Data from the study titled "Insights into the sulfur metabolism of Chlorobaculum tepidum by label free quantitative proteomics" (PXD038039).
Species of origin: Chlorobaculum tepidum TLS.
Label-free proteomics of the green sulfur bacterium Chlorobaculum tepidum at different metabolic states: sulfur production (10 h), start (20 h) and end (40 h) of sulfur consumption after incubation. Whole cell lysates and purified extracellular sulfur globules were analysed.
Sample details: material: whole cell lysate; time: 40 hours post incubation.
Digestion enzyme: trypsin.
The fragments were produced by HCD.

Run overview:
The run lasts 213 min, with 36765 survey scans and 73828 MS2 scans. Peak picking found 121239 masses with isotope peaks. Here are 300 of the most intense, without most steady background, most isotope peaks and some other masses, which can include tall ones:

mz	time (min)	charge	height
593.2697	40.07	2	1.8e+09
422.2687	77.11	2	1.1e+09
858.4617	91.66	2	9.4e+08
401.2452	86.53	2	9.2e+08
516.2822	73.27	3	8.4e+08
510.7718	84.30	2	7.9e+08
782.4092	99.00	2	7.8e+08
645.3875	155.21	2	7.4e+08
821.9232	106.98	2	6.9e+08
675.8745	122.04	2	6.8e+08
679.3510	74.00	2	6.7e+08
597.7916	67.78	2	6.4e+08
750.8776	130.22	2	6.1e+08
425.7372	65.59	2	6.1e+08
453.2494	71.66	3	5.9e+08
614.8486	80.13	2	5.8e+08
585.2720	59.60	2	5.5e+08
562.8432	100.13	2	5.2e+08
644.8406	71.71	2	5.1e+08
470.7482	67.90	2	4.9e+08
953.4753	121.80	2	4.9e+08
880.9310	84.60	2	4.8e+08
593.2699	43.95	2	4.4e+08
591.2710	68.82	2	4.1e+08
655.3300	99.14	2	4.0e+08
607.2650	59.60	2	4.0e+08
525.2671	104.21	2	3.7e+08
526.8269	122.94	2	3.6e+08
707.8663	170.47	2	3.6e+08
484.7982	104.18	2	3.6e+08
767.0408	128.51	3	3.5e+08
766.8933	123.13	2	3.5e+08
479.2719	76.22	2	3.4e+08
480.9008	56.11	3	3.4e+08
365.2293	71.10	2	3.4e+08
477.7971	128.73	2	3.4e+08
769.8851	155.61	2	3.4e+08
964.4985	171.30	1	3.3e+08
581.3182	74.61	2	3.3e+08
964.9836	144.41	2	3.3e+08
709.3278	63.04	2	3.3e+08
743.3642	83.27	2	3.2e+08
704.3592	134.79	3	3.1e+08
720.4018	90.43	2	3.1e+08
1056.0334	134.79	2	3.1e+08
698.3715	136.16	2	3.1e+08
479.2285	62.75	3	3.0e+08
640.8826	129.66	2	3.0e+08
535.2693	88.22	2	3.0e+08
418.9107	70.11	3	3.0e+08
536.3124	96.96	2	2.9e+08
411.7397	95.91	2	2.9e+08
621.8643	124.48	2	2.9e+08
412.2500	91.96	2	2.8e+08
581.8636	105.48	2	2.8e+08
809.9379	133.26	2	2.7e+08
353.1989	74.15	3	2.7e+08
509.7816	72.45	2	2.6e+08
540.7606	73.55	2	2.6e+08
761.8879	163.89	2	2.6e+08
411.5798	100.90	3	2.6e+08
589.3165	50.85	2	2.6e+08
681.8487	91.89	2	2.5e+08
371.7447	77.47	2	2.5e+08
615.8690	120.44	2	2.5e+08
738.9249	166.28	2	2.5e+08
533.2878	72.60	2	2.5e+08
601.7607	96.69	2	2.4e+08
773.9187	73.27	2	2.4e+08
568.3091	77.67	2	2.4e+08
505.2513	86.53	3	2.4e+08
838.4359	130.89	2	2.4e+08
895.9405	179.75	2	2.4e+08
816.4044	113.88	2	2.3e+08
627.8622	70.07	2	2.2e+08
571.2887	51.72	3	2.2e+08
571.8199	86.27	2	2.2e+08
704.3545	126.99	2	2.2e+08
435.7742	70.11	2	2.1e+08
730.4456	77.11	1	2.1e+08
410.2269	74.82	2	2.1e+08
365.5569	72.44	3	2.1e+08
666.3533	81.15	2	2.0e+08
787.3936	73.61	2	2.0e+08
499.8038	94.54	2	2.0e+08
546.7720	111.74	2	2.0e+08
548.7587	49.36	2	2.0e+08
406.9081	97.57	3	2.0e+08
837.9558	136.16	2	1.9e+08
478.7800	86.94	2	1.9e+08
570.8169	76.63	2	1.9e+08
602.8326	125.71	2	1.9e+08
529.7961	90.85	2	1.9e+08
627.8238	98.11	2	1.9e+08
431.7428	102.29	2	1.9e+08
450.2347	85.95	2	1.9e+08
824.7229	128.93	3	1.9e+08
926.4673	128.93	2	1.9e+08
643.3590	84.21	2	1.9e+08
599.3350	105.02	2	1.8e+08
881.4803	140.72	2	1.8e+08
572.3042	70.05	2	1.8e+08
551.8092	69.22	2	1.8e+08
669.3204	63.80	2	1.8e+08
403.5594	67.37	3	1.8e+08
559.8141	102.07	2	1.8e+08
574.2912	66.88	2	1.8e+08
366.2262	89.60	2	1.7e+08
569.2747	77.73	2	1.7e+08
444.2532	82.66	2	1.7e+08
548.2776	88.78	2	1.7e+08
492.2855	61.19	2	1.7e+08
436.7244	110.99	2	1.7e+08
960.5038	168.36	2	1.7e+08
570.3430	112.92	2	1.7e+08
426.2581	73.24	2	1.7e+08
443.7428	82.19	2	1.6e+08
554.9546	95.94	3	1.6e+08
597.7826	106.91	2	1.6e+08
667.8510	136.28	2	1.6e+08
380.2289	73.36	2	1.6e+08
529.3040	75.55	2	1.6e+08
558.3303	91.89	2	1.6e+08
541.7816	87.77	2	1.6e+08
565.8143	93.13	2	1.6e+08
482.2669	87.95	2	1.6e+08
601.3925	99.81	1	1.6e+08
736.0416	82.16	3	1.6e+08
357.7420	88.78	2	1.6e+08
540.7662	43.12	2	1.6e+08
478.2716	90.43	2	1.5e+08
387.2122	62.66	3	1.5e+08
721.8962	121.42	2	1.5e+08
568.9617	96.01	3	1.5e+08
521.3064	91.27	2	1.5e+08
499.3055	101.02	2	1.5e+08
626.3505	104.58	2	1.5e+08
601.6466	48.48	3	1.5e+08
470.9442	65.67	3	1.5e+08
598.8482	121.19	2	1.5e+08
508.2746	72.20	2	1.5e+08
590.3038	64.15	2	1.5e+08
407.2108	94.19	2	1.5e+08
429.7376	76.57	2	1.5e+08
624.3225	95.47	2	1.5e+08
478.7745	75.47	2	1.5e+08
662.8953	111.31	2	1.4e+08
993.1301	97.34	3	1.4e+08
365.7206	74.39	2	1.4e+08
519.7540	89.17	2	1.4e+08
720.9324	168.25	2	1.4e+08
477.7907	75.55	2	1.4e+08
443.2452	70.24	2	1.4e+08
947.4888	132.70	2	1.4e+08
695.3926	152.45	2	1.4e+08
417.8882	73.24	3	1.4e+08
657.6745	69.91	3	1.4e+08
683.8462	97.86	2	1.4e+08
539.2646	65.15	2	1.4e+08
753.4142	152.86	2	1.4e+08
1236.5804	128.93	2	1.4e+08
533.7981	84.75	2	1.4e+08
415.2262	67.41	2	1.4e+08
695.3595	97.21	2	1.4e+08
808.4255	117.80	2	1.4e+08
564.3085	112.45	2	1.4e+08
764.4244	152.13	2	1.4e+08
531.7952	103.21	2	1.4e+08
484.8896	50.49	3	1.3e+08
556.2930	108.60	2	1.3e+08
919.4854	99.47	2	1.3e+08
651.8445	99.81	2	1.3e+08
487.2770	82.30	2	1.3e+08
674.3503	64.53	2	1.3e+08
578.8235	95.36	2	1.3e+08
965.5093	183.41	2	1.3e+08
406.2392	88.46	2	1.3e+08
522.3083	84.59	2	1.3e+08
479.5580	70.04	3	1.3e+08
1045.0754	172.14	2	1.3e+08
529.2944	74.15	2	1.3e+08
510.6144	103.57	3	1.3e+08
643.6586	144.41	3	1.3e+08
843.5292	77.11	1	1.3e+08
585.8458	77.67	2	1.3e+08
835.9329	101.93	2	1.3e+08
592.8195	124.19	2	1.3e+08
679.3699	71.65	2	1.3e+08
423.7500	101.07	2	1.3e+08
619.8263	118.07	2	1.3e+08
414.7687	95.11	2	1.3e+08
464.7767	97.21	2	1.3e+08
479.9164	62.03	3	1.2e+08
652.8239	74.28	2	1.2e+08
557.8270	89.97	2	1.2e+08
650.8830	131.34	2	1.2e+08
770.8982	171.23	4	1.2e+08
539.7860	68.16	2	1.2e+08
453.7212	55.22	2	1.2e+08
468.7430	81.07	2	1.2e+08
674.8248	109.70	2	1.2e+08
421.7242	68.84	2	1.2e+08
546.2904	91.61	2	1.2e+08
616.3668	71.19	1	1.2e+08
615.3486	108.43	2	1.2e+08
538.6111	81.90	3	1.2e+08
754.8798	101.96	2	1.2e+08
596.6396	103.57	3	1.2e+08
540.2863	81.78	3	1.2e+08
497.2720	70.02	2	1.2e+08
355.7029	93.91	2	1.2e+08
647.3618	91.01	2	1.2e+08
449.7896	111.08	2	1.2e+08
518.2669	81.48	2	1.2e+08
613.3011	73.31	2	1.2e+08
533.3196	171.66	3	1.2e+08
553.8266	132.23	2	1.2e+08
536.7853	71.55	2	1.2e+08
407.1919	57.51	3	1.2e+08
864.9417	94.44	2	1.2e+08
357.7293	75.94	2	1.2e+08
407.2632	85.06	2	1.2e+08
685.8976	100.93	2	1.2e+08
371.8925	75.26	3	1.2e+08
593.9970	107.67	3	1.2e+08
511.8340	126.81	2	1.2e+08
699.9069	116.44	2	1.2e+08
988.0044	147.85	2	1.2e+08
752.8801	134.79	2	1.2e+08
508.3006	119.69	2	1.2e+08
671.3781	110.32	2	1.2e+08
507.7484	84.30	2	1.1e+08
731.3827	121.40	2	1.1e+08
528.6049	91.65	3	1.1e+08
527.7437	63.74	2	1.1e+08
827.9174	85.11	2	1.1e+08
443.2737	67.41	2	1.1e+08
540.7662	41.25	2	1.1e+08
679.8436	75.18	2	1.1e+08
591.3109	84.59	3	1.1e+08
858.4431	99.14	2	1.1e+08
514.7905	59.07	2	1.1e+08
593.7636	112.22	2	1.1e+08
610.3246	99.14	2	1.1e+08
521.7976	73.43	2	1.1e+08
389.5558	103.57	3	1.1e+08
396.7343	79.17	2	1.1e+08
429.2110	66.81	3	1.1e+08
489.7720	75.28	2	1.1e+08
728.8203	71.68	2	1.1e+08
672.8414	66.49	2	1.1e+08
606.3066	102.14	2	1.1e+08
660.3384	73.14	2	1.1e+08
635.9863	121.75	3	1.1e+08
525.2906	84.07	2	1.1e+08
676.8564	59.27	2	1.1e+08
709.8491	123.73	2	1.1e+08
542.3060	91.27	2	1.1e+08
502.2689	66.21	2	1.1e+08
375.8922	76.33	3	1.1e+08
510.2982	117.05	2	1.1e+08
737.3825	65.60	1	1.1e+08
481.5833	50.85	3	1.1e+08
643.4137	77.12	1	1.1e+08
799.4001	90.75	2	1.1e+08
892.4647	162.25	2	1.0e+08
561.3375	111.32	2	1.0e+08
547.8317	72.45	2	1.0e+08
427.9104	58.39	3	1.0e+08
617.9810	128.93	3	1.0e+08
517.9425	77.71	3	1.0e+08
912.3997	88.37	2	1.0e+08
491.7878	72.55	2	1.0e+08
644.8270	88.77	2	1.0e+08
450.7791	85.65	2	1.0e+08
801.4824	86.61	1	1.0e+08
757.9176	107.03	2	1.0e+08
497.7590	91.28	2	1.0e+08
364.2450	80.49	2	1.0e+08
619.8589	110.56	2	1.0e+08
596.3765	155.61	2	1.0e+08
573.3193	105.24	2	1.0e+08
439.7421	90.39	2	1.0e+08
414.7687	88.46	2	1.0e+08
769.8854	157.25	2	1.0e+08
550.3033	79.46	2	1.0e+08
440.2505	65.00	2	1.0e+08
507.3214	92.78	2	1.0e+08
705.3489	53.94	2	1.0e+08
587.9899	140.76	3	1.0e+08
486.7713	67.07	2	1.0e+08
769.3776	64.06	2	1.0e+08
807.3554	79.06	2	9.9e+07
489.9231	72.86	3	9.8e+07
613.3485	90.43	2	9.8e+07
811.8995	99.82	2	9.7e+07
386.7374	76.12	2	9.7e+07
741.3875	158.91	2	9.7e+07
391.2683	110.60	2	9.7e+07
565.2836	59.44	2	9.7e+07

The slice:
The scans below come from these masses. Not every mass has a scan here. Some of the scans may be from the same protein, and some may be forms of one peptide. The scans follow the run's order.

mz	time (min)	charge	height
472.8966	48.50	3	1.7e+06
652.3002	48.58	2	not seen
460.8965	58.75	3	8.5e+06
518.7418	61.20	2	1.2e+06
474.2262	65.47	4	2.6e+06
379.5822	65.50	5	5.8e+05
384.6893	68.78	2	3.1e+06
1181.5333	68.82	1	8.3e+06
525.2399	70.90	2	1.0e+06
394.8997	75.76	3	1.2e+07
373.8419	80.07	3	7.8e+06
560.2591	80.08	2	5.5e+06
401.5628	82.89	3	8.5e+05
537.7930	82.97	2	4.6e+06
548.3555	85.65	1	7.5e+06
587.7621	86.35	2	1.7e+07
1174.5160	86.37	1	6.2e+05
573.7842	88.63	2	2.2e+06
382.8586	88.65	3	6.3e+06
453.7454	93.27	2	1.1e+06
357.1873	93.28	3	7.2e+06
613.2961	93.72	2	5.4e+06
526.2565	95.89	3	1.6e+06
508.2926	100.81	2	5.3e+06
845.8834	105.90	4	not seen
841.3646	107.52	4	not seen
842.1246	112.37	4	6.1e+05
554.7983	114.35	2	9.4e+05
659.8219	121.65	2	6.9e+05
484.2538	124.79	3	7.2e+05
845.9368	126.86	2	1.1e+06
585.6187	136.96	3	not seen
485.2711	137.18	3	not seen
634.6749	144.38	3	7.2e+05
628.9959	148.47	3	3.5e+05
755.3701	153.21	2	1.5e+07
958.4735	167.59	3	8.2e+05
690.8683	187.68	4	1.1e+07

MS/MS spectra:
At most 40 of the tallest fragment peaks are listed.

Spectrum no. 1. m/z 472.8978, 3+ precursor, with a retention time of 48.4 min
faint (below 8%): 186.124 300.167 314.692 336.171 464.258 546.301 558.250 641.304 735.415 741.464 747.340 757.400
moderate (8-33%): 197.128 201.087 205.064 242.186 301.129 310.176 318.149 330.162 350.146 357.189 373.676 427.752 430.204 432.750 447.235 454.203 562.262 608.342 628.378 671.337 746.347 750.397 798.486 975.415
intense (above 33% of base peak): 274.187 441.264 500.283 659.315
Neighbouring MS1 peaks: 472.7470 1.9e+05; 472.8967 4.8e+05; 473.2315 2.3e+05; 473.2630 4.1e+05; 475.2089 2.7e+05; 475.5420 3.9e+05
Proposed peptides:
1. LKAENDSPDHYK (very high, 99%)
From: Hydrolase, haloacid dehalogenase-like family (CT1315, Q8KCU5)
Annotation:
| m/z | ion |
|---|---|
| 659.315 | y5 |
| 447.235 | y3 |
| 746.347 | y6 |
| 310.176 | y2 |
| 562.262 | y4 |
| 975.415 | y8 |
| 350.146 | internal PDH |
| 330.162 | y5(2+) |
| 671.337 | b6 |
| 242.186 | b2 |
| 373.676 | y6(2+) |
| 430.204 | y3-NH3 |
| 641.304 | y5-H2O |
| 336.171 | b6(2+) |

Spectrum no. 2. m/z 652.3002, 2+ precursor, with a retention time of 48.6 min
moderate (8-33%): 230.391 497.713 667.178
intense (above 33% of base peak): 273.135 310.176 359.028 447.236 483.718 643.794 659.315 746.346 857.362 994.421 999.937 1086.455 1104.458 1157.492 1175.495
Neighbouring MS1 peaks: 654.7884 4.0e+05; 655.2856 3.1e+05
Against scan 1, the neutral mass is about 113.09 Da lighter. The peaks in common include scan 1's y2, y3, y5 and y6.
Proposed peptides:
1. KAENDSPDHYK (very high, 99%)
From: Hydrolase, haloacid dehalogenase-like family (CT1315, Q8KCU5)
Annotation:
| m/z | ion |
|---|---|
| 310.176 | y2 |
| 857.362 | b8 |
| 659.315 | y5 |
| 1175.495 | y10 |
| 1157.492 | b10 |
| 994.421 | b9 |
| 447.236 | y3 |
| 746.346 | y6 |
| 1104.458 | y9 |
| 1086.455 | y9-H2O |
| 497.713 | b9(2+) |

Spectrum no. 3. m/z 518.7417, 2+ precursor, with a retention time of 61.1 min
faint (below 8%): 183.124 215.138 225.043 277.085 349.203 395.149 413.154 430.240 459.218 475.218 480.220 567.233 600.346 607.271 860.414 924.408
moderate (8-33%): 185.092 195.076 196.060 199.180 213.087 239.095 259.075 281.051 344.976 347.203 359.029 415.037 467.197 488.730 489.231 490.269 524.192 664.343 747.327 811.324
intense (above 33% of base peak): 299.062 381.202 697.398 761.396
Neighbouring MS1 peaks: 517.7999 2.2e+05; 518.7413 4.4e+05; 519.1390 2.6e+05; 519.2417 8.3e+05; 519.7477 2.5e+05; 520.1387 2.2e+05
Proposed peptides: unidentified

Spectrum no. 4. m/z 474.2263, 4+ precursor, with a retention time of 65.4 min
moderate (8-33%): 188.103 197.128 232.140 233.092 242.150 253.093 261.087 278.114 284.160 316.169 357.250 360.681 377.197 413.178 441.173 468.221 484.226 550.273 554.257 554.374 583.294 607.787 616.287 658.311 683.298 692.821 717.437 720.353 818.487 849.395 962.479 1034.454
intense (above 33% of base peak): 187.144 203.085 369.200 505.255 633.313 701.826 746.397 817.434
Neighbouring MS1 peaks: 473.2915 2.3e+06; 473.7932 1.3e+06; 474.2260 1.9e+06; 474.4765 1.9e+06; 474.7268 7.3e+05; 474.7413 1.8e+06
Proposed peptides:
1. YNTLSTDHLEHVDHGR (very high, 99%)
From: Hydrolase, haloacid dehalogenase-like family (CT1315, Q8KCU5)
Annotation:
| m/z | ion |
|---|---|
| 369.200 | y3 |
| 701.826 | y12(2+) |
| 484.226 | y4 |
| 849.395 | y7 |
| 720.353 | y6 |
| 550.273 | y9(2+) |
| 583.294 | y5 |
| 962.479 | y8 |
| 278.114 | b2 |
| 658.311 | y11(2+) |
| 607.787 | y10(2+) |
| 468.221 | y12(3+) |
| 232.140 | y2 |
| 360.681 | y6(2+) |
| 441.173 | internal STDH |
| 261.087 | b2-NH3 |
| 692.821 | y12-H2O(2+) |

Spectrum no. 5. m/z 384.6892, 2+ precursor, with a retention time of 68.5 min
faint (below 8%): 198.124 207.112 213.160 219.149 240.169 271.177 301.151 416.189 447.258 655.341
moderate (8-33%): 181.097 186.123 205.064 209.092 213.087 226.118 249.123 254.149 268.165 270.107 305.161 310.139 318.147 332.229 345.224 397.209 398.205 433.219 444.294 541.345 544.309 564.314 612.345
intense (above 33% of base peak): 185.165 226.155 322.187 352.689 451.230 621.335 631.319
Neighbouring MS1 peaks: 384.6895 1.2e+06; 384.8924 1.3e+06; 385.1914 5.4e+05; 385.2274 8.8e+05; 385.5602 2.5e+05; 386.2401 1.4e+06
Proposed peptides: no confident match

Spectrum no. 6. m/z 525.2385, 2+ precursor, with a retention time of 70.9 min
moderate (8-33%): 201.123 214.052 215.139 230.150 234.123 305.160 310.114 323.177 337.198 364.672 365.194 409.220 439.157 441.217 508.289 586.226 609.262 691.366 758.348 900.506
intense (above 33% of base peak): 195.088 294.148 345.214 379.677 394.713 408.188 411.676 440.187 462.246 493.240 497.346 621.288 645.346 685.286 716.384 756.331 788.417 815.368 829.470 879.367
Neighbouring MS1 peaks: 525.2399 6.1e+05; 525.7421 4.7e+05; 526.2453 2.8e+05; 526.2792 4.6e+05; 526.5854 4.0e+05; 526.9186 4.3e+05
Proposed peptides:
1. GIGHDEFM(+15.99)K (very high, 99%)
From: Hydrolase, haloacid dehalogenase-like family (CT1315, Q8KCU5)
Annotation:
| m/z | ion |
|---|---|
| 815.368 | y7-CH4SO |
| 408.188 | y7-CH4SO(2+) |
| 621.288 | y5-CH4SO |
| 440.187 | y7(2+) |
| 685.286 | y5 |
| 493.240 | precursor-CH4SO(2+) |
| 756.331 | b7 |
| 411.676 | y6(2+) |
| 879.367 | y7 |
| 379.677 | y6-CH4SO(2+) |
| 294.148 | y2 |
| 337.198 | a4 |
| 310.114 | internal GHD |
| 365.194 | b4 |
| 439.157 | internal GHDE |
| 441.217 | y3 |
| 758.348 | y6-CH4SO |
| 230.150 | y2-CH4SO |
| 609.262 | b6 |

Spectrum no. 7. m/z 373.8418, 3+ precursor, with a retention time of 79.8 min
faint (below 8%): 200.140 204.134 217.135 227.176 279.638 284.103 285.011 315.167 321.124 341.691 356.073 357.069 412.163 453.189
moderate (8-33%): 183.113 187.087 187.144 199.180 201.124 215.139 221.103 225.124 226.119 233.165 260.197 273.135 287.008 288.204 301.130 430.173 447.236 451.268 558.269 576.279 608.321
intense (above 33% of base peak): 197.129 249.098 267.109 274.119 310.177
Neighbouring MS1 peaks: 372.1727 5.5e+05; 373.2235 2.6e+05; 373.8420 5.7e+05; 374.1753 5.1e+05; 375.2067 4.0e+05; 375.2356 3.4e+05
Proposed peptides:
1. ELDWEHYK (high, 90%)
From: Hydrolase, haloacid dehalogenase-like family (CT1315, Q8KCU5)
Annotation:
| m/z | ion |
|---|---|
| 310.177 | y2 |
| 447.236 | y3 |
| 576.279 | y4 |
| 558.269 | y4-H2O |
| 215.139 | a2 |
| 225.124 | b2-H2O |
| 279.638 | y4-H2O(2+) |

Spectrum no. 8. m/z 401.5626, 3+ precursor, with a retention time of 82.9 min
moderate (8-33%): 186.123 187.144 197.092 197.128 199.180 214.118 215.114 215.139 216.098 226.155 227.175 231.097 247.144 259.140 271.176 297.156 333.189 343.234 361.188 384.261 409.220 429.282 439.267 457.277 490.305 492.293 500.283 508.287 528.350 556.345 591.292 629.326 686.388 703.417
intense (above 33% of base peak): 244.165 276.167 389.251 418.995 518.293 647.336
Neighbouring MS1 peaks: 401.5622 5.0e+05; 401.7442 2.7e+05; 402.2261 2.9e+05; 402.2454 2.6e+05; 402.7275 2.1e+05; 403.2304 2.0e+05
Proposed peptides:
1. KIGASVEELTR (very high, 99%)
From: Shikimate kinase (aroK, Q8KCL0)
Annotation:
| m/z | ion |
|---|---|
| 518.293 | y4 |
| 647.336 | y5 |
| 389.251 | y3 |
| 276.167 | y2 |
| 629.326 | y5-H2O |
| 187.144 | internal LT-CO |
| 259.140 | y2-NH3 |
| 457.277 | b5 |
| 439.267 | b5-H2O |
| 197.128 | internal LT-H2O |
| 215.139 | internal LT |
| 528.350 | a6 |
| 556.345 | b6 |
| 500.283 | y4-H2O |
| 429.282 | a5 |
| 186.123 | y3-H2O(2+) |
| 216.098 | internal GAS |

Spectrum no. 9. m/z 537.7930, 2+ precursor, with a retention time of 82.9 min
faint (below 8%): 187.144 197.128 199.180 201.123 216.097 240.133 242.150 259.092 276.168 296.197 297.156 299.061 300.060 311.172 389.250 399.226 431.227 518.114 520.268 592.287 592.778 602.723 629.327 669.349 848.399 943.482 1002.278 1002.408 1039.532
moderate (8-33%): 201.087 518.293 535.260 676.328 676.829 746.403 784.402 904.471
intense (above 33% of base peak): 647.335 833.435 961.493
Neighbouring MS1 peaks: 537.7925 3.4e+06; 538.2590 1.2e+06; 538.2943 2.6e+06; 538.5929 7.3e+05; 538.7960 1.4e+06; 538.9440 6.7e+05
Against scan 8, the neutral mass is about 128.09 Da lighter. Recurring here: scan 8's y2, y3, y4 and y5.
Proposed peptides:
1. IGASVEELTR (very high, 99%)
From: Shikimate kinase (aroK, Q8KCL0)
Annotation:
| m/z | ion |
|---|---|
| 961.493 | y9 |
| 647.335 | y5 |
| 833.435 | y7 |
| 904.471 | y8 |
| 746.403 | y6 |
| 518.293 | y4 |
| 389.250 | y3 |
| 242.150 | b3 |
| 276.168 | y2 |
| 943.482 | y9-H2O |
| 216.097 | internal GAS |
| 311.172 | b4-H2O |
| 629.327 | y5-H2O |
| 259.092 | internal EE |

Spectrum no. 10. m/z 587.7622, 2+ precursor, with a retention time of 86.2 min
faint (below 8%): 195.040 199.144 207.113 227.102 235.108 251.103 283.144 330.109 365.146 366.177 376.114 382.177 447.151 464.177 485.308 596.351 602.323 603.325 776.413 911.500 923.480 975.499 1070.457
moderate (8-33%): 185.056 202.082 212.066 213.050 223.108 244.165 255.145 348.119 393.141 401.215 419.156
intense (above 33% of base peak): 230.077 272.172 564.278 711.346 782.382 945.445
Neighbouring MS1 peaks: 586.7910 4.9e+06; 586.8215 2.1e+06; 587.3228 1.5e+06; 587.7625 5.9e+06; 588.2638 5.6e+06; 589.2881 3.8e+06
Proposed peptides:
1. DNYAFYEPR (very high, 99%)
From: Hydrolase, haloacid dehalogenase-like family (CT1315, Q8KCU5)
Annotation:
| m/z | ion |
|---|---|
| 711.346 | y5 |
| 230.077 | b2 |
| 782.382 | y6 |
| 272.172 | y2 |
| 564.278 | y4 |
| 945.445 | y7 |
| 255.145 | y2-NH3 |
| 393.141 | b3 |
| 213.050 | b2-NH3 |
| 212.066 | b2-H2O |
| 202.082 | a2 |
| 401.215 | y3 |
| 376.114 | b3-NH3 |
| 207.113 | internal YA-CO |
| 365.146 | a3 |
| 447.151 | b4-NH3 |
| 235.108 | internal YA |
| 464.177 | b4 |
| 382.177 | internal YAF |
| 227.102 | internal EP |

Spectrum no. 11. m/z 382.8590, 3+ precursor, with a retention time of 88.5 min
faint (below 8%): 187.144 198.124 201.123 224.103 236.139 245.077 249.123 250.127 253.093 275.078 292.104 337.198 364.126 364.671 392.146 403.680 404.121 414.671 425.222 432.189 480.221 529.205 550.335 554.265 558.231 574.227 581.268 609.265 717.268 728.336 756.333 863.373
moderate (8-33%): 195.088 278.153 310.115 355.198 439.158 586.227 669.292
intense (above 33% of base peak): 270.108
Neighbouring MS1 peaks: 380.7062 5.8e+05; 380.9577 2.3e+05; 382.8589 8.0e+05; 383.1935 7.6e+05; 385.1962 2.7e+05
Proposed peptides:
1. IGIGHDEFMK (very high, 99%)
From: Hydrolase, haloacid dehalogenase-like family (CT1315, Q8KCU5)
Annotation:
| m/z | ion |
|---|---|
| 669.292 | y5 |
| 278.153 | y2 |
| 863.373 | y7 |
| 432.189 | y7(2+) |
| 425.222 | y3 |
| 554.265 | y4 |
| 403.680 | y6(2+) |
| 480.221 | y8-NH3(2+) |

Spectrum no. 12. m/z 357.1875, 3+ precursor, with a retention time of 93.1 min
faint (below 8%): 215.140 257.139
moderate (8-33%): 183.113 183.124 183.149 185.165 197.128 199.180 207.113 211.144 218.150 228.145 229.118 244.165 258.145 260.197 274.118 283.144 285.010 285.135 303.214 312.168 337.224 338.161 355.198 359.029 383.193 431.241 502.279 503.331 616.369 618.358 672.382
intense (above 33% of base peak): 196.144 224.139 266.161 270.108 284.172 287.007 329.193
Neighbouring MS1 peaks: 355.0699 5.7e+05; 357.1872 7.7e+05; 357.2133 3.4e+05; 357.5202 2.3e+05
Proposed peptides:
1. YFSGIAFHK (high, 90%)
From: Hydrolase, haloacid dehalogenase-like family (CT1315, Q8KCU5)
Annotation:
| m/z | ion |
|---|---|
| 284.172 | y2 |
| 266.161 | y2-H2O |
| 283.144 | a2 |
| 502.279 | y4 |
| 431.241 | y3 |
| 672.382 | y6 |

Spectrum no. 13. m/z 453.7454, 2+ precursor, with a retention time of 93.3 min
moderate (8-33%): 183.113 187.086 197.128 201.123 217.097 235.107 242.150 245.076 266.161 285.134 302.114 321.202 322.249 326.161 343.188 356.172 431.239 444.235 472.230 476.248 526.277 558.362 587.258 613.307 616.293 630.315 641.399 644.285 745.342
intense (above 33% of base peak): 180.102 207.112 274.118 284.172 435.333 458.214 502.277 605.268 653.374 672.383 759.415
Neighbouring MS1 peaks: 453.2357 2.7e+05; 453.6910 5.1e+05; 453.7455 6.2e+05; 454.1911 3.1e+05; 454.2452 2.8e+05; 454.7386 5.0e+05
Compared with scan 12, this peptide measures about 163.06 Da lighter. The two peak together, so the shorter may have broken off the longer in the ion source. The peaks in common include that scan's y2, y3, y4 and y6.
Proposed peptides:
1. FSGIAFHK (very high, 99%)
From: Hydrolase, haloacid dehalogenase-like family (CT1315, Q8KCU5)
Annotation:
| m/z | ion |
|---|---|
| 274.118 | b3-H2O |
| 207.112 | a2 |
| 759.415 | y7 |
| 284.172 | y2 |
| 672.383 | y6 |
| 502.277 | y4 |
| 266.161 | y2-H2O |
| 431.239 | y3 |
| 235.107 | b2 |
| 476.248 | b5 |
| 356.172 | internal AFH |
| 217.097 | b2-H2O |
| 242.150 | internal GIA |

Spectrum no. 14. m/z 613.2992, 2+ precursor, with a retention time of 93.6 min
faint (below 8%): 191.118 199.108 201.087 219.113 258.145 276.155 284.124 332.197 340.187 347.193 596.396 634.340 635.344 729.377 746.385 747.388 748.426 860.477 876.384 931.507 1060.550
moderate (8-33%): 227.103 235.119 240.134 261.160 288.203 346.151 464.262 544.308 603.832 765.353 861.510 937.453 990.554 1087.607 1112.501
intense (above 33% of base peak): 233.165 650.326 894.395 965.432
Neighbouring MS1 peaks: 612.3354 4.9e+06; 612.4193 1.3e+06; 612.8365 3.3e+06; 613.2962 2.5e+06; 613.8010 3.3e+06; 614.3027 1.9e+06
Proposed peptides:
1. IFAEDGEAAFR (high, 90%)
From: Shikimate kinase (aroK, Q8KCL0)
Annotation:
| m/z | ion |
|---|---|
| 965.432 | y9 |
| 233.165 | a2 |
| 650.326 | y6 |
| 894.395 | y8 |
| 765.353 | y7 |
| 261.160 | b2 |
| 1112.501 | y10 |
| 464.262 | y4 |
| 219.113 | internal FA |
| 191.118 | internal FA-CO |
| 201.087 | internal AE |
| 332.197 | b3 |
| 876.384 | y8-H2O |

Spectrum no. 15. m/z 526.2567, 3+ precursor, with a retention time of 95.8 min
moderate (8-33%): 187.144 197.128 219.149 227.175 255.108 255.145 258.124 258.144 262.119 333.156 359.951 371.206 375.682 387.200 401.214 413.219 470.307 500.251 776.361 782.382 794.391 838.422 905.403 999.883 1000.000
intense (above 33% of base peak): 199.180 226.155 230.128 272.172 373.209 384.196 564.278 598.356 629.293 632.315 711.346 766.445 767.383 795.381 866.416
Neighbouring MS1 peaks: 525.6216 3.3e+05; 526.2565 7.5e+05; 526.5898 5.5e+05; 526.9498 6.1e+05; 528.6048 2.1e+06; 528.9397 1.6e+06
Relative to scan 10, the neutral mass is about 402.24 Da heavier. Recurring here: that scan's y2, y3, y4, y5 and y6. Shifted by that mass: scan 10's b2 to 632.315 (b5 here), b3 to 795.381 (b6 here), b4 to 866.416 (b7 here).
Proposed peptides:
1. FVRDNYAFYEPR (very high, 99%)
From: Hydrolase, haloacid dehalogenase-like family (CT1315, Q8KCU5)
Annotation:
| m/z | ion |
|---|---|
| 272.172 | y2 |
| 711.346 | y5 |
| 564.278 | y4 |
| 632.315 | b5 |
| 767.383 | a6 |
| 795.381 | b6 |
| 866.416 | b7 |
| 255.145 | y2-NH3 |
| 782.382 | y6 |
| 838.422 | a7 |
| 371.206 | internal VRD |
| 401.214 | y3 |
| 219.149 | a2 |

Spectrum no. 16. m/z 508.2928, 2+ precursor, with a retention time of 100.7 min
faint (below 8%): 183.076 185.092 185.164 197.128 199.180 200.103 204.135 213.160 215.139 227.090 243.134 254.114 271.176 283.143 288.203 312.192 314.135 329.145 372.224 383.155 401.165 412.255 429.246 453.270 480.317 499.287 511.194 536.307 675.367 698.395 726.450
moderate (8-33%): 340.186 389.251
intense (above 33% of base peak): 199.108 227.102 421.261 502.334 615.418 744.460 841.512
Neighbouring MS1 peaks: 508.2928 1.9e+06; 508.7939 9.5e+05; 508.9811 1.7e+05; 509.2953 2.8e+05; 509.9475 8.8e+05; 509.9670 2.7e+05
Proposed peptides:
1. SSPEILTLR (very high, 99%)
From: Shikimate kinase (aroK, Q8KCL0)
Annotation:
| m/z | ion |
|---|---|
| 615.418 | y5 |
| 744.460 | y6 |
| 421.261 | y7(2+) |
| 841.512 | y7 |
| 227.102 | internal PE |
| 502.334 | y4 |
| 199.108 | internal PE-CO |
| 389.251 | y3 |
| 340.186 | internal PEI |
| 726.450 | y6-H2O |
| 412.255 | y7-H2O(2+) |
| 288.203 | y2 |
| 215.139 | internal LT |
| 271.176 | y2-NH3 |
| 314.135 | internal SPE |
| 185.092 | internal SP |
| 499.287 | precursor-H2O(2+) |
| 453.270 | internal PEIL |
| 372.224 | y3-NH3 |
| 197.128 | internal LT-H2O |
| 383.155 | b4-H2O |
| 243.134 | internal EI |
| 401.165 | b4 |
| 254.114 | b3-H2O |

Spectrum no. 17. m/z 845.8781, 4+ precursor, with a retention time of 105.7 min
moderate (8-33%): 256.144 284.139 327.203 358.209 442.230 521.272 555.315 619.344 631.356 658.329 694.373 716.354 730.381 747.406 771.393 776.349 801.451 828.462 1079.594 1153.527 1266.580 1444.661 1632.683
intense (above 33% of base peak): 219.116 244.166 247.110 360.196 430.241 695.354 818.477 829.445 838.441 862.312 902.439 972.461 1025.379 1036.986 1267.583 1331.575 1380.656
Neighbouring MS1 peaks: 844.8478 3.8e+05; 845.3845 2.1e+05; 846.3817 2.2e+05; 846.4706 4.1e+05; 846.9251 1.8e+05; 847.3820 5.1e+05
Proposed peptides:
1. DNGYHGAM(+15.99)YPWQTADDGREETPTIHYNPK isolated at M+1 (moderate, 80%)
2. DNGYHGAM(+15.99)YPWQ(+0.98)TADDGREETPTIHYNPK (very low, 5%)
From: Hydrolase, haloacid dehalogenase-like family (CT1315, Q8KCU5)
Annotation under the best match:
| m/z | ion |
|---|---|
| 972.461 | y17(2+) |
| 1025.379 | b9 |
| 244.166 | y2 |
| 862.312 | b8 |
| 358.209 | y3 |
| 521.272 | y4 |
| 771.393 | y13(2+) |
| 658.329 | y5 |

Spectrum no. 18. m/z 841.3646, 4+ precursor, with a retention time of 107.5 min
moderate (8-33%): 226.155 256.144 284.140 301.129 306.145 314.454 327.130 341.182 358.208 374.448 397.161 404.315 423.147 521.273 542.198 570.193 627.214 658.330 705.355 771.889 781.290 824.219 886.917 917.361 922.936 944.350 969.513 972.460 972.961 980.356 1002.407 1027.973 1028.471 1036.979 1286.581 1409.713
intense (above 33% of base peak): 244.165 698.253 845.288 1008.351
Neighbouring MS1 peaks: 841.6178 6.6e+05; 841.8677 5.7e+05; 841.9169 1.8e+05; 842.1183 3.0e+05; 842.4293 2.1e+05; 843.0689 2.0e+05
Proposed peptides:
1. DN(-17.03)GYHGAM(+15.99)YPWQTADDGREETPTIHYNPK (very low, 35%)
From: Hydrolase, haloacid dehalogenase-like family (CT1315, Q8KCU5), if the peptide is right
Annotation:
| m/z | ion |
|---|---|
| 845.288 | b8 |
| 1008.351 | b9 |
| 698.253 | b7 |
| 244.165 | y2 |
| 980.356 | a9 |
| 570.193 | b5 |
| 972.961 | y17(2+) iso1 |
| 944.350 | b9-CH4SO |
| 542.198 | a5 |
| 256.144 | internal PW-CO |
| 658.330 | y5 |
| 1028.471 | y18-NH3(2+) iso1 |
| 358.208 | y3 |
| 781.290 | b8-CH4SO |
| 972.460 | y17(2+) |
| 284.140 | internal PW |
| 226.155 | y2-H2O |
| 627.214 | b6 |
| 969.513 | y8 |
| 301.129 | internal YH |
| 1027.973 | y18-NH3(2+) |
| 521.273 | y4 |
| 341.182 | y3-NH3 |
| 423.147 | b8(2+) |

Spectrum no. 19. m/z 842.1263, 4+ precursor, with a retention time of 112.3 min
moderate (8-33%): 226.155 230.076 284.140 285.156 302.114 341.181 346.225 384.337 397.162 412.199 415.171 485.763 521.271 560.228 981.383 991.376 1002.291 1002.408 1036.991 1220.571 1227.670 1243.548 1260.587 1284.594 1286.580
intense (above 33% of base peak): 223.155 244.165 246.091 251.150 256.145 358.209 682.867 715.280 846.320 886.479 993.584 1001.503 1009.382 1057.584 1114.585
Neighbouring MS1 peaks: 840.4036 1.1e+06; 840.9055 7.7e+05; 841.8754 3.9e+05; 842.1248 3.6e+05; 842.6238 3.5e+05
Proposed peptides:
1. DNGYHGAMYPWQTADDGREETPTIHYNPK isolated at M+2 (high, 90%)
From: Hydrolase, haloacid dehalogenase-like family (CT1315, Q8KCU5)
Annotation:
| m/z | ion |
|---|---|
| 1009.382 | b9 |
| 715.280 | b7 |
| 846.320 | b8 |
| 244.165 | y2 |
| 358.209 | y3 |
| 397.162 | internal HGAM |
| 521.271 | y4 |
| 415.171 | internal HYN |
| 981.383 | a9 |
| 341.181 | y3-NH3 |
| 991.376 | b9-H2O |
| 412.199 | internal PWQ |
| 230.076 | b2 |
| 226.155 | y2-H2O |

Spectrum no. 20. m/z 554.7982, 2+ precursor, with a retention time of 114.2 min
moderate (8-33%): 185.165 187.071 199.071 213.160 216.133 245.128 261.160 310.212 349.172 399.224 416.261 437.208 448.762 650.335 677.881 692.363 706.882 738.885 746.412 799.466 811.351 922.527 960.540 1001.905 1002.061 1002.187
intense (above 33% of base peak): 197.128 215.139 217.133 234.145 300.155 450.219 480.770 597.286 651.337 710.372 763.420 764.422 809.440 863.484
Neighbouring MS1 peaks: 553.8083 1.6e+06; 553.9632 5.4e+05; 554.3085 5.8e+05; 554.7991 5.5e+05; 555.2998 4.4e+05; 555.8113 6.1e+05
Proposed peptides:
1. ADLVLFTDSK (very high, 99%)
From: Shikimate kinase (aroK, Q8KCL0)
Annotation:
| m/z | ion |
|---|---|
| 710.372 | y6 |
| 234.145 | y2 |
| 300.155 | b3 |
| 809.440 | y7 |
| 597.286 | y5 |
| 450.219 | y4 |
| 187.071 | b2 |
| 349.172 | y3 |
| 216.133 | y2-H2O |
| 922.527 | y8 |
| 399.224 | b4 |
| 692.363 | y6-H2O |

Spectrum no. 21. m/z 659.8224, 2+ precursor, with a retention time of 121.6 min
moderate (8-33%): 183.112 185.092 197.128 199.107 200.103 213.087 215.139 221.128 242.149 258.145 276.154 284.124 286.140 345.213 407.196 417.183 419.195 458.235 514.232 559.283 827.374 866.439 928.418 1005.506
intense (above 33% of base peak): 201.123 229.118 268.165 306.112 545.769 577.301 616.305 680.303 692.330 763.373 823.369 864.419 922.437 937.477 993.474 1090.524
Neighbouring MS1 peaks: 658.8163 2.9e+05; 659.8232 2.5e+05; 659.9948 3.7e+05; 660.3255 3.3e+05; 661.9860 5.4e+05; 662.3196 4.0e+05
Proposed peptides:
1. LDPAVMDGLMEK (very high, 99%)
From: Hydrolase, haloacid dehalogenase-like family (CT1315, Q8KCU5)
Annotation:
| m/z | ion |
|---|---|
| 823.369 | y7 |
| 922.437 | y8 |
| 993.474 | y9 |
| 268.165 | internal PAV |
| 577.301 | y5 |
| 545.769 | y10(2+) |
| 692.330 | y6 |
| 201.123 | a2 |
| 1090.524 | y10 |
| 229.118 | b2 |
| 284.124 | internal DPA |
| 407.196 | y3 |
| 258.145 | y2-H2O |
| 514.232 | internal PAVMD |
| 286.140 | internal DGL |
| 213.087 | internal DP |
| 185.092 | internal DP-CO |
| 276.154 | y2 |
| 417.183 | internal AVMD |
Likely also present: KPVASYYGALTFGTEAM(+15.99)R, 3+, precursor 660.00. Ions: y6 680.303, y7 827.374, b8 866.439, y8 928.418, b9 937.477

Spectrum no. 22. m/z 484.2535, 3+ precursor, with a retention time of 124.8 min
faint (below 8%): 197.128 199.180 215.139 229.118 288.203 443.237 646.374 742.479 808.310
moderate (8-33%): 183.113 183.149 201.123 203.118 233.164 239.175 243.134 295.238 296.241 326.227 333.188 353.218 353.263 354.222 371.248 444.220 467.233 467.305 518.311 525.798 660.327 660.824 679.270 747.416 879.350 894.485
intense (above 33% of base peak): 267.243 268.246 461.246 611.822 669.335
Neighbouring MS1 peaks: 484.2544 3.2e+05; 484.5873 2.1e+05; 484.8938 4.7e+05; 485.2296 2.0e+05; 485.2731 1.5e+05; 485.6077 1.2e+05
Proposed peptides:
1. IDGDRFTQMVIR (very high, 99%)
From: Hydrolase, haloacid dehalogenase-like family (CT1315, Q8KCU5)
Annotation:
| m/z | ion |
|---|---|
| 611.822 | y10(2+) |
| 669.335 | y11(2+) |
| 525.798 | y8(2+) |
| 201.123 | a2 |
| 518.311 | y4 |
| 747.416 | y6 |
| 894.485 | y7 |
| 660.824 | y11-NH3(2+) |
| 660.327 | y11-H2O(2+) |
| 229.118 | b2 |
| 646.374 | y5 |
| 288.203 | y2 |

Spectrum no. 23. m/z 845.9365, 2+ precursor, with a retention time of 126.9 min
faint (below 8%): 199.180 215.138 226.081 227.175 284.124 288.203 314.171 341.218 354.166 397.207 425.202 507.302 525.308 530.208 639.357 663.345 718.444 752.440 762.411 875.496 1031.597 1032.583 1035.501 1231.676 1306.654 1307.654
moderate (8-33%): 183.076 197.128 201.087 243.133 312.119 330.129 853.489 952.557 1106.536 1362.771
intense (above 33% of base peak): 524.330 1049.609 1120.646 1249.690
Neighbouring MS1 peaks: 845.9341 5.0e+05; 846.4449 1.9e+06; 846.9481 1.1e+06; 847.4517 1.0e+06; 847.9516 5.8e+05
Proposed peptides:
1. AALESIAFQSHDVFR (low, 60%)
From: Glycerol kinase (glpK, Q8KFY5), if the peptide is right
Annotation:
| m/z | ion |
|---|---|
| 1106.536 | y9 |
| 1035.501 | y8 |
| 1307.654 | y11 iso1 |
| 1306.654 | y11 |

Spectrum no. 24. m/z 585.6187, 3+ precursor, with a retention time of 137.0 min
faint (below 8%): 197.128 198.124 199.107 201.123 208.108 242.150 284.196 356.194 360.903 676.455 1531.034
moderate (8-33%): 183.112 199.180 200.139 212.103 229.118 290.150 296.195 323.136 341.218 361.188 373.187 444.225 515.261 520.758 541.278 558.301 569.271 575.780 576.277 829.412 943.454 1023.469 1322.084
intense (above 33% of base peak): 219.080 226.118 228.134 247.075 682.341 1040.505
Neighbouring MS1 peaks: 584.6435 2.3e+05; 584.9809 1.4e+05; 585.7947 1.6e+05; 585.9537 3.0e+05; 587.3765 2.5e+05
Proposed peptides:
1. DMLNIQPNFPSHWR (high, 90%)
From: Hydrolase, haloacid dehalogenase-like family (CT1315, Q8KCU5)
Annotation:
| m/z | ion |
|---|---|
| 1040.505 | y8 |
| 219.080 | a2 |
| 682.341 | y5 |
| 228.134 | internal LN |
| 247.075 | b2 |
| 226.118 | internal QP |
| 576.277 | y9-NH3(2+) |
| 575.780 | y9-H2O(2+) |
| 520.758 | y8(2+) |
| 200.139 | internal LN-CO |
| 829.412 | y6 |
| 943.454 | y7 |
| 212.103 | internal PN |
| 569.271 | b5-H2O |
| 341.218 | internal LNI |
| 356.194 | internal NIQ |
| 242.150 | internal IQ |
| 198.124 | internal QP-CO |

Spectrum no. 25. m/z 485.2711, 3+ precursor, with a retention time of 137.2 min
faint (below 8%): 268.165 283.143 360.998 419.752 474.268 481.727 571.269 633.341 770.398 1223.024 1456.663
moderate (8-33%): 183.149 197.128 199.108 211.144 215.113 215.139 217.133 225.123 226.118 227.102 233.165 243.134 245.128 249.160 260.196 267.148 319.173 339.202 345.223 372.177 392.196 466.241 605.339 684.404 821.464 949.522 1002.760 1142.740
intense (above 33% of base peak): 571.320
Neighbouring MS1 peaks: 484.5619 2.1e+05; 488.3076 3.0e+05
Proposed peptides:
1. PFFIQHLPEVAR (very high, 99%)
From: Hydrolase, haloacid dehalogenase-like family (CT1315, Q8KCU5)
Annotation:
| m/z | ion |
|---|---|
| 571.320 | y5 |
| 217.133 | a2 |
| 684.404 | y6 |
| 821.464 | y7 |
| 245.128 | b2 |
| 392.196 | b3 |
| 345.223 | y3 |
| 183.149 | internal LP-CO |
| 211.144 | internal LP |
| 227.102 | internal PE |
| 949.522 | y8 |
| 199.108 | internal PE-CO |
| 605.339 | y10(2+) |
| 770.398 | b6 |
| 474.268 | y4 |
| 633.341 | b5 |

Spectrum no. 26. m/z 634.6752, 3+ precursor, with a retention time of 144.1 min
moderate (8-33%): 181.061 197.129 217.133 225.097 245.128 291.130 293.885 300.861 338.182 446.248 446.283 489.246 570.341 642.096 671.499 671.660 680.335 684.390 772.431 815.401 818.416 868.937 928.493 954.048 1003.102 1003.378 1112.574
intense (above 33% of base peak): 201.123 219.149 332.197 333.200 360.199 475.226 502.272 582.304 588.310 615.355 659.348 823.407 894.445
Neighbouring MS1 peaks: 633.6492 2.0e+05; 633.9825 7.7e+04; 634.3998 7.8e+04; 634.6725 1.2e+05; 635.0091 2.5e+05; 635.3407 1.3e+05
Proposed peptides:
1. FVSSSHGLLTTLALDGAGR (high, 90%)
From: Glycerol kinase (glpK, Q8KFY5)
Annotation:
| m/z | ion |
|---|---|
| 360.199 | y4 |
| 659.348 | y7 |
| 588.310 | y6 |
| 219.149 | a2 |
| 475.226 | y5 |
| 1112.574 | b11-H2O |
| 928.493 | b9 |
| 815.401 | b8 |
| 772.431 | y8 |

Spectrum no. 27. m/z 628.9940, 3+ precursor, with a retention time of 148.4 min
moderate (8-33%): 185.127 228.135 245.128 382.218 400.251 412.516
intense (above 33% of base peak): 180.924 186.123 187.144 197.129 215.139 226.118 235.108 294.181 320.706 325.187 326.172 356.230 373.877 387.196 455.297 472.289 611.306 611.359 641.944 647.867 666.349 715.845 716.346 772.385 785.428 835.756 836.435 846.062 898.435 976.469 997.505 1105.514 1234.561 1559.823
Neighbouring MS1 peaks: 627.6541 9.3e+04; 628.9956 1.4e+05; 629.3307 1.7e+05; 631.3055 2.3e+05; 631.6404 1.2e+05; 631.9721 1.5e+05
Proposed peptides: not identified

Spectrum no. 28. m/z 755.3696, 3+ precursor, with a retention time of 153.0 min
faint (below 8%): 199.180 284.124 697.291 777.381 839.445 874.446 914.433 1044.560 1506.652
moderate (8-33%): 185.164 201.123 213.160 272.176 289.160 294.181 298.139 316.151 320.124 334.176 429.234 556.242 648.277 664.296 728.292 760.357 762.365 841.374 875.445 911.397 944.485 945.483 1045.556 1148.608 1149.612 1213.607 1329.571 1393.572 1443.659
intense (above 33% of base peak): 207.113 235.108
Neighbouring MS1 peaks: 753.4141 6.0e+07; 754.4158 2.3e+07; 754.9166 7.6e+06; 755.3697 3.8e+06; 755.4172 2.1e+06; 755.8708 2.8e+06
Proposed peptides: unidentified

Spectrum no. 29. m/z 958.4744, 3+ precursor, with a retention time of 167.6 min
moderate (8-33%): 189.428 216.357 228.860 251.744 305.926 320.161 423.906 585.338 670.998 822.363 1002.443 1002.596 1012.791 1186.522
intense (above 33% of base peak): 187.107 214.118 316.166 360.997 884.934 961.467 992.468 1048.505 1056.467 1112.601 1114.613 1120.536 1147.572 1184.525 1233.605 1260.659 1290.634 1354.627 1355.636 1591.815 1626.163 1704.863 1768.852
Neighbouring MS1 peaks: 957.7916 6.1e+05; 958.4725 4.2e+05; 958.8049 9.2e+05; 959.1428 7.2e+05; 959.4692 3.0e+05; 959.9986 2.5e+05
Proposed peptides:
1. SVESNGGVYLVPAFVGLGAPHWNM(+15.99)EAR (low, 60%)
From: Glycerol kinase (glpK, Q8KFY5), if the peptide is right
Annotation:
| m/z | ion |
|---|---|
| 1056.467 | y8 |
| 1290.634 | y12-CH4SO |
| 1704.863 | y16-CH4SO |
| 992.468 | y8-CH4SO |
| 316.166 | internal PAF |
| 1768.852 | y16 |
| 1184.525 | y10 |
| 187.107 | b2 |
| 884.934 | y16(2+) |
| 1355.636 | y12 iso1 |
| 1233.605 | y11-CH4SO |
| 214.118 | internal GGV |
| 1354.627 | y12 |
| 822.363 | y6 |
| 585.338 | internal PAFVGL |
| 320.161 | internal GVY |

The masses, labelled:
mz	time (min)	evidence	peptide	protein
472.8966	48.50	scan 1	LKAENDSPDHYK	Hydrolase, haloacid dehalogenase-like family (Q8KCU5)
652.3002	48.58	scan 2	KAENDSPDHYK	Hydrolase, haloacid dehalogenase-like family (Q8KCU5)
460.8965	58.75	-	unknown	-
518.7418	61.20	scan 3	unknown	-
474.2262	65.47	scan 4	YNTLSTDHLEHVDHGR	Hydrolase, haloacid dehalogenase-like family (Q8KCU5)
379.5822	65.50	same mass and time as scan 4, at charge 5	YNTLSTDHLEHVDHGR	Hydrolase, haloacid dehalogenase-like family (Q8KCU5)
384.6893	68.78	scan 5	unknown	-
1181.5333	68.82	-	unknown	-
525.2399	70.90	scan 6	GIGHDEFM(+15.99)K	Hydrolase, haloacid dehalogenase-like family (Q8KCU5)
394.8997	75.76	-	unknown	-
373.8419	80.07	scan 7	ELDWEHYK	Hydrolase, haloacid dehalogenase-like family (Q8KCU5)
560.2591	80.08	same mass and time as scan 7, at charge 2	ELDWEHYK	Hydrolase, haloacid dehalogenase-like family (Q8KCU5)
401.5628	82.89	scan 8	KIGASVEELTR	aroK
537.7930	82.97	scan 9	IGASVEELTR	aroK
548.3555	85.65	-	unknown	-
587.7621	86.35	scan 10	DNYAFYEPR	Hydrolase, haloacid dehalogenase-like family (Q8KCU5)
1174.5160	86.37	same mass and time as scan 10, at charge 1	DNYAFYEPR	Hydrolase, haloacid dehalogenase-like family (Q8KCU5)
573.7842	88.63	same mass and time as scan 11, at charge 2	IGIGHDEFMK	Hydrolase, haloacid dehalogenase-like family (Q8KCU5)
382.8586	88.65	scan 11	IGIGHDEFMK	Hydrolase, haloacid dehalogenase-like family (Q8KCU5)
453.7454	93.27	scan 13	FSGIAFHK	Hydrolase, haloacid dehalogenase-like family (Q8KCU5)
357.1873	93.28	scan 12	YFSGIAFHK	Hydrolase, haloacid dehalogenase-like family (Q8KCU5)
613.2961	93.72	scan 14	IFAEDGEAAFR	aroK
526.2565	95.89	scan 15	FVRDNYAFYEPR	Hydrolase, haloacid dehalogenase-like family (Q8KCU5)
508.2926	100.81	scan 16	SSPEILTLR	aroK
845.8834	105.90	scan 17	DNGYHGAM(+15.99)YPWQTADDGREETPTIHYNPK isolated at M+1 (uncertain)	Hydrolase, haloacid dehalogenase-like family (Q8KCU5)
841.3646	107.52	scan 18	DN(-17.03)GYHGAM(+15.99)YPWQTADDGREETPTIHYNPK (only a guess)	Hydrolase, haloacid dehalogenase-like family (Q8KCU5), if the peptide is right
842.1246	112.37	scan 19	DNGYHGAMYPWQTADDGREETPTIHYNPK isolated at M+2	Hydrolase, haloacid dehalogenase-like family (Q8KCU5)
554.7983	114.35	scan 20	ADLVLFTDSK	aroK
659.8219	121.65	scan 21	LDPAVMDGLMEK	Hydrolase, haloacid dehalogenase-like family (Q8KCU5)
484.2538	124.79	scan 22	IDGDRFTQMVIR	Hydrolase, haloacid dehalogenase-like family (Q8KCU5)
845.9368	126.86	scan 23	AALESIAFQSHDVFR (uncertain)	glpK, if the peptide is right
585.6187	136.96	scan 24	DMLNIQPNFPSHWR	Hydrolase, haloacid dehalogenase-like family (Q8KCU5)
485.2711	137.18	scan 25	PFFIQHLPEVAR	Hydrolase, haloacid dehalogenase-like family (Q8KCU5)
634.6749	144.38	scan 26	FVSSSHGLLTTLALDGAGR	glpK
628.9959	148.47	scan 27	unknown	-
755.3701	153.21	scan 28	unknown	-
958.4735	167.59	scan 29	SVESNGGVYLVPAFVGLGAPHWNM(+15.99)EAR (uncertain)	glpK, if the peptide is right
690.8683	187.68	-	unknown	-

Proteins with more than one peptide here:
- Scans 1, 2, 4, 6, 7, 10, 11, 12, 13, 15, 17, 19, 21, 22, 24 and 25: 15 peptides of Hydrolase, haloacid dehalogenase-like family (CT1315, Q8KCU5). These scans cover residues 429-444, 562-573, 617-628, 647-675, 786-807, 836-843, 856-867, 903-914 and 979-1001 of its 1057 residues. Scan 18 may belong here too.
- Scans 8, 9, 14, 16 and 20: 5 peptides of Shikimate kinase (aroK, Q8KCL0). These scans cover residues 50-60, 105-113 and 154-174 of its 191 residues.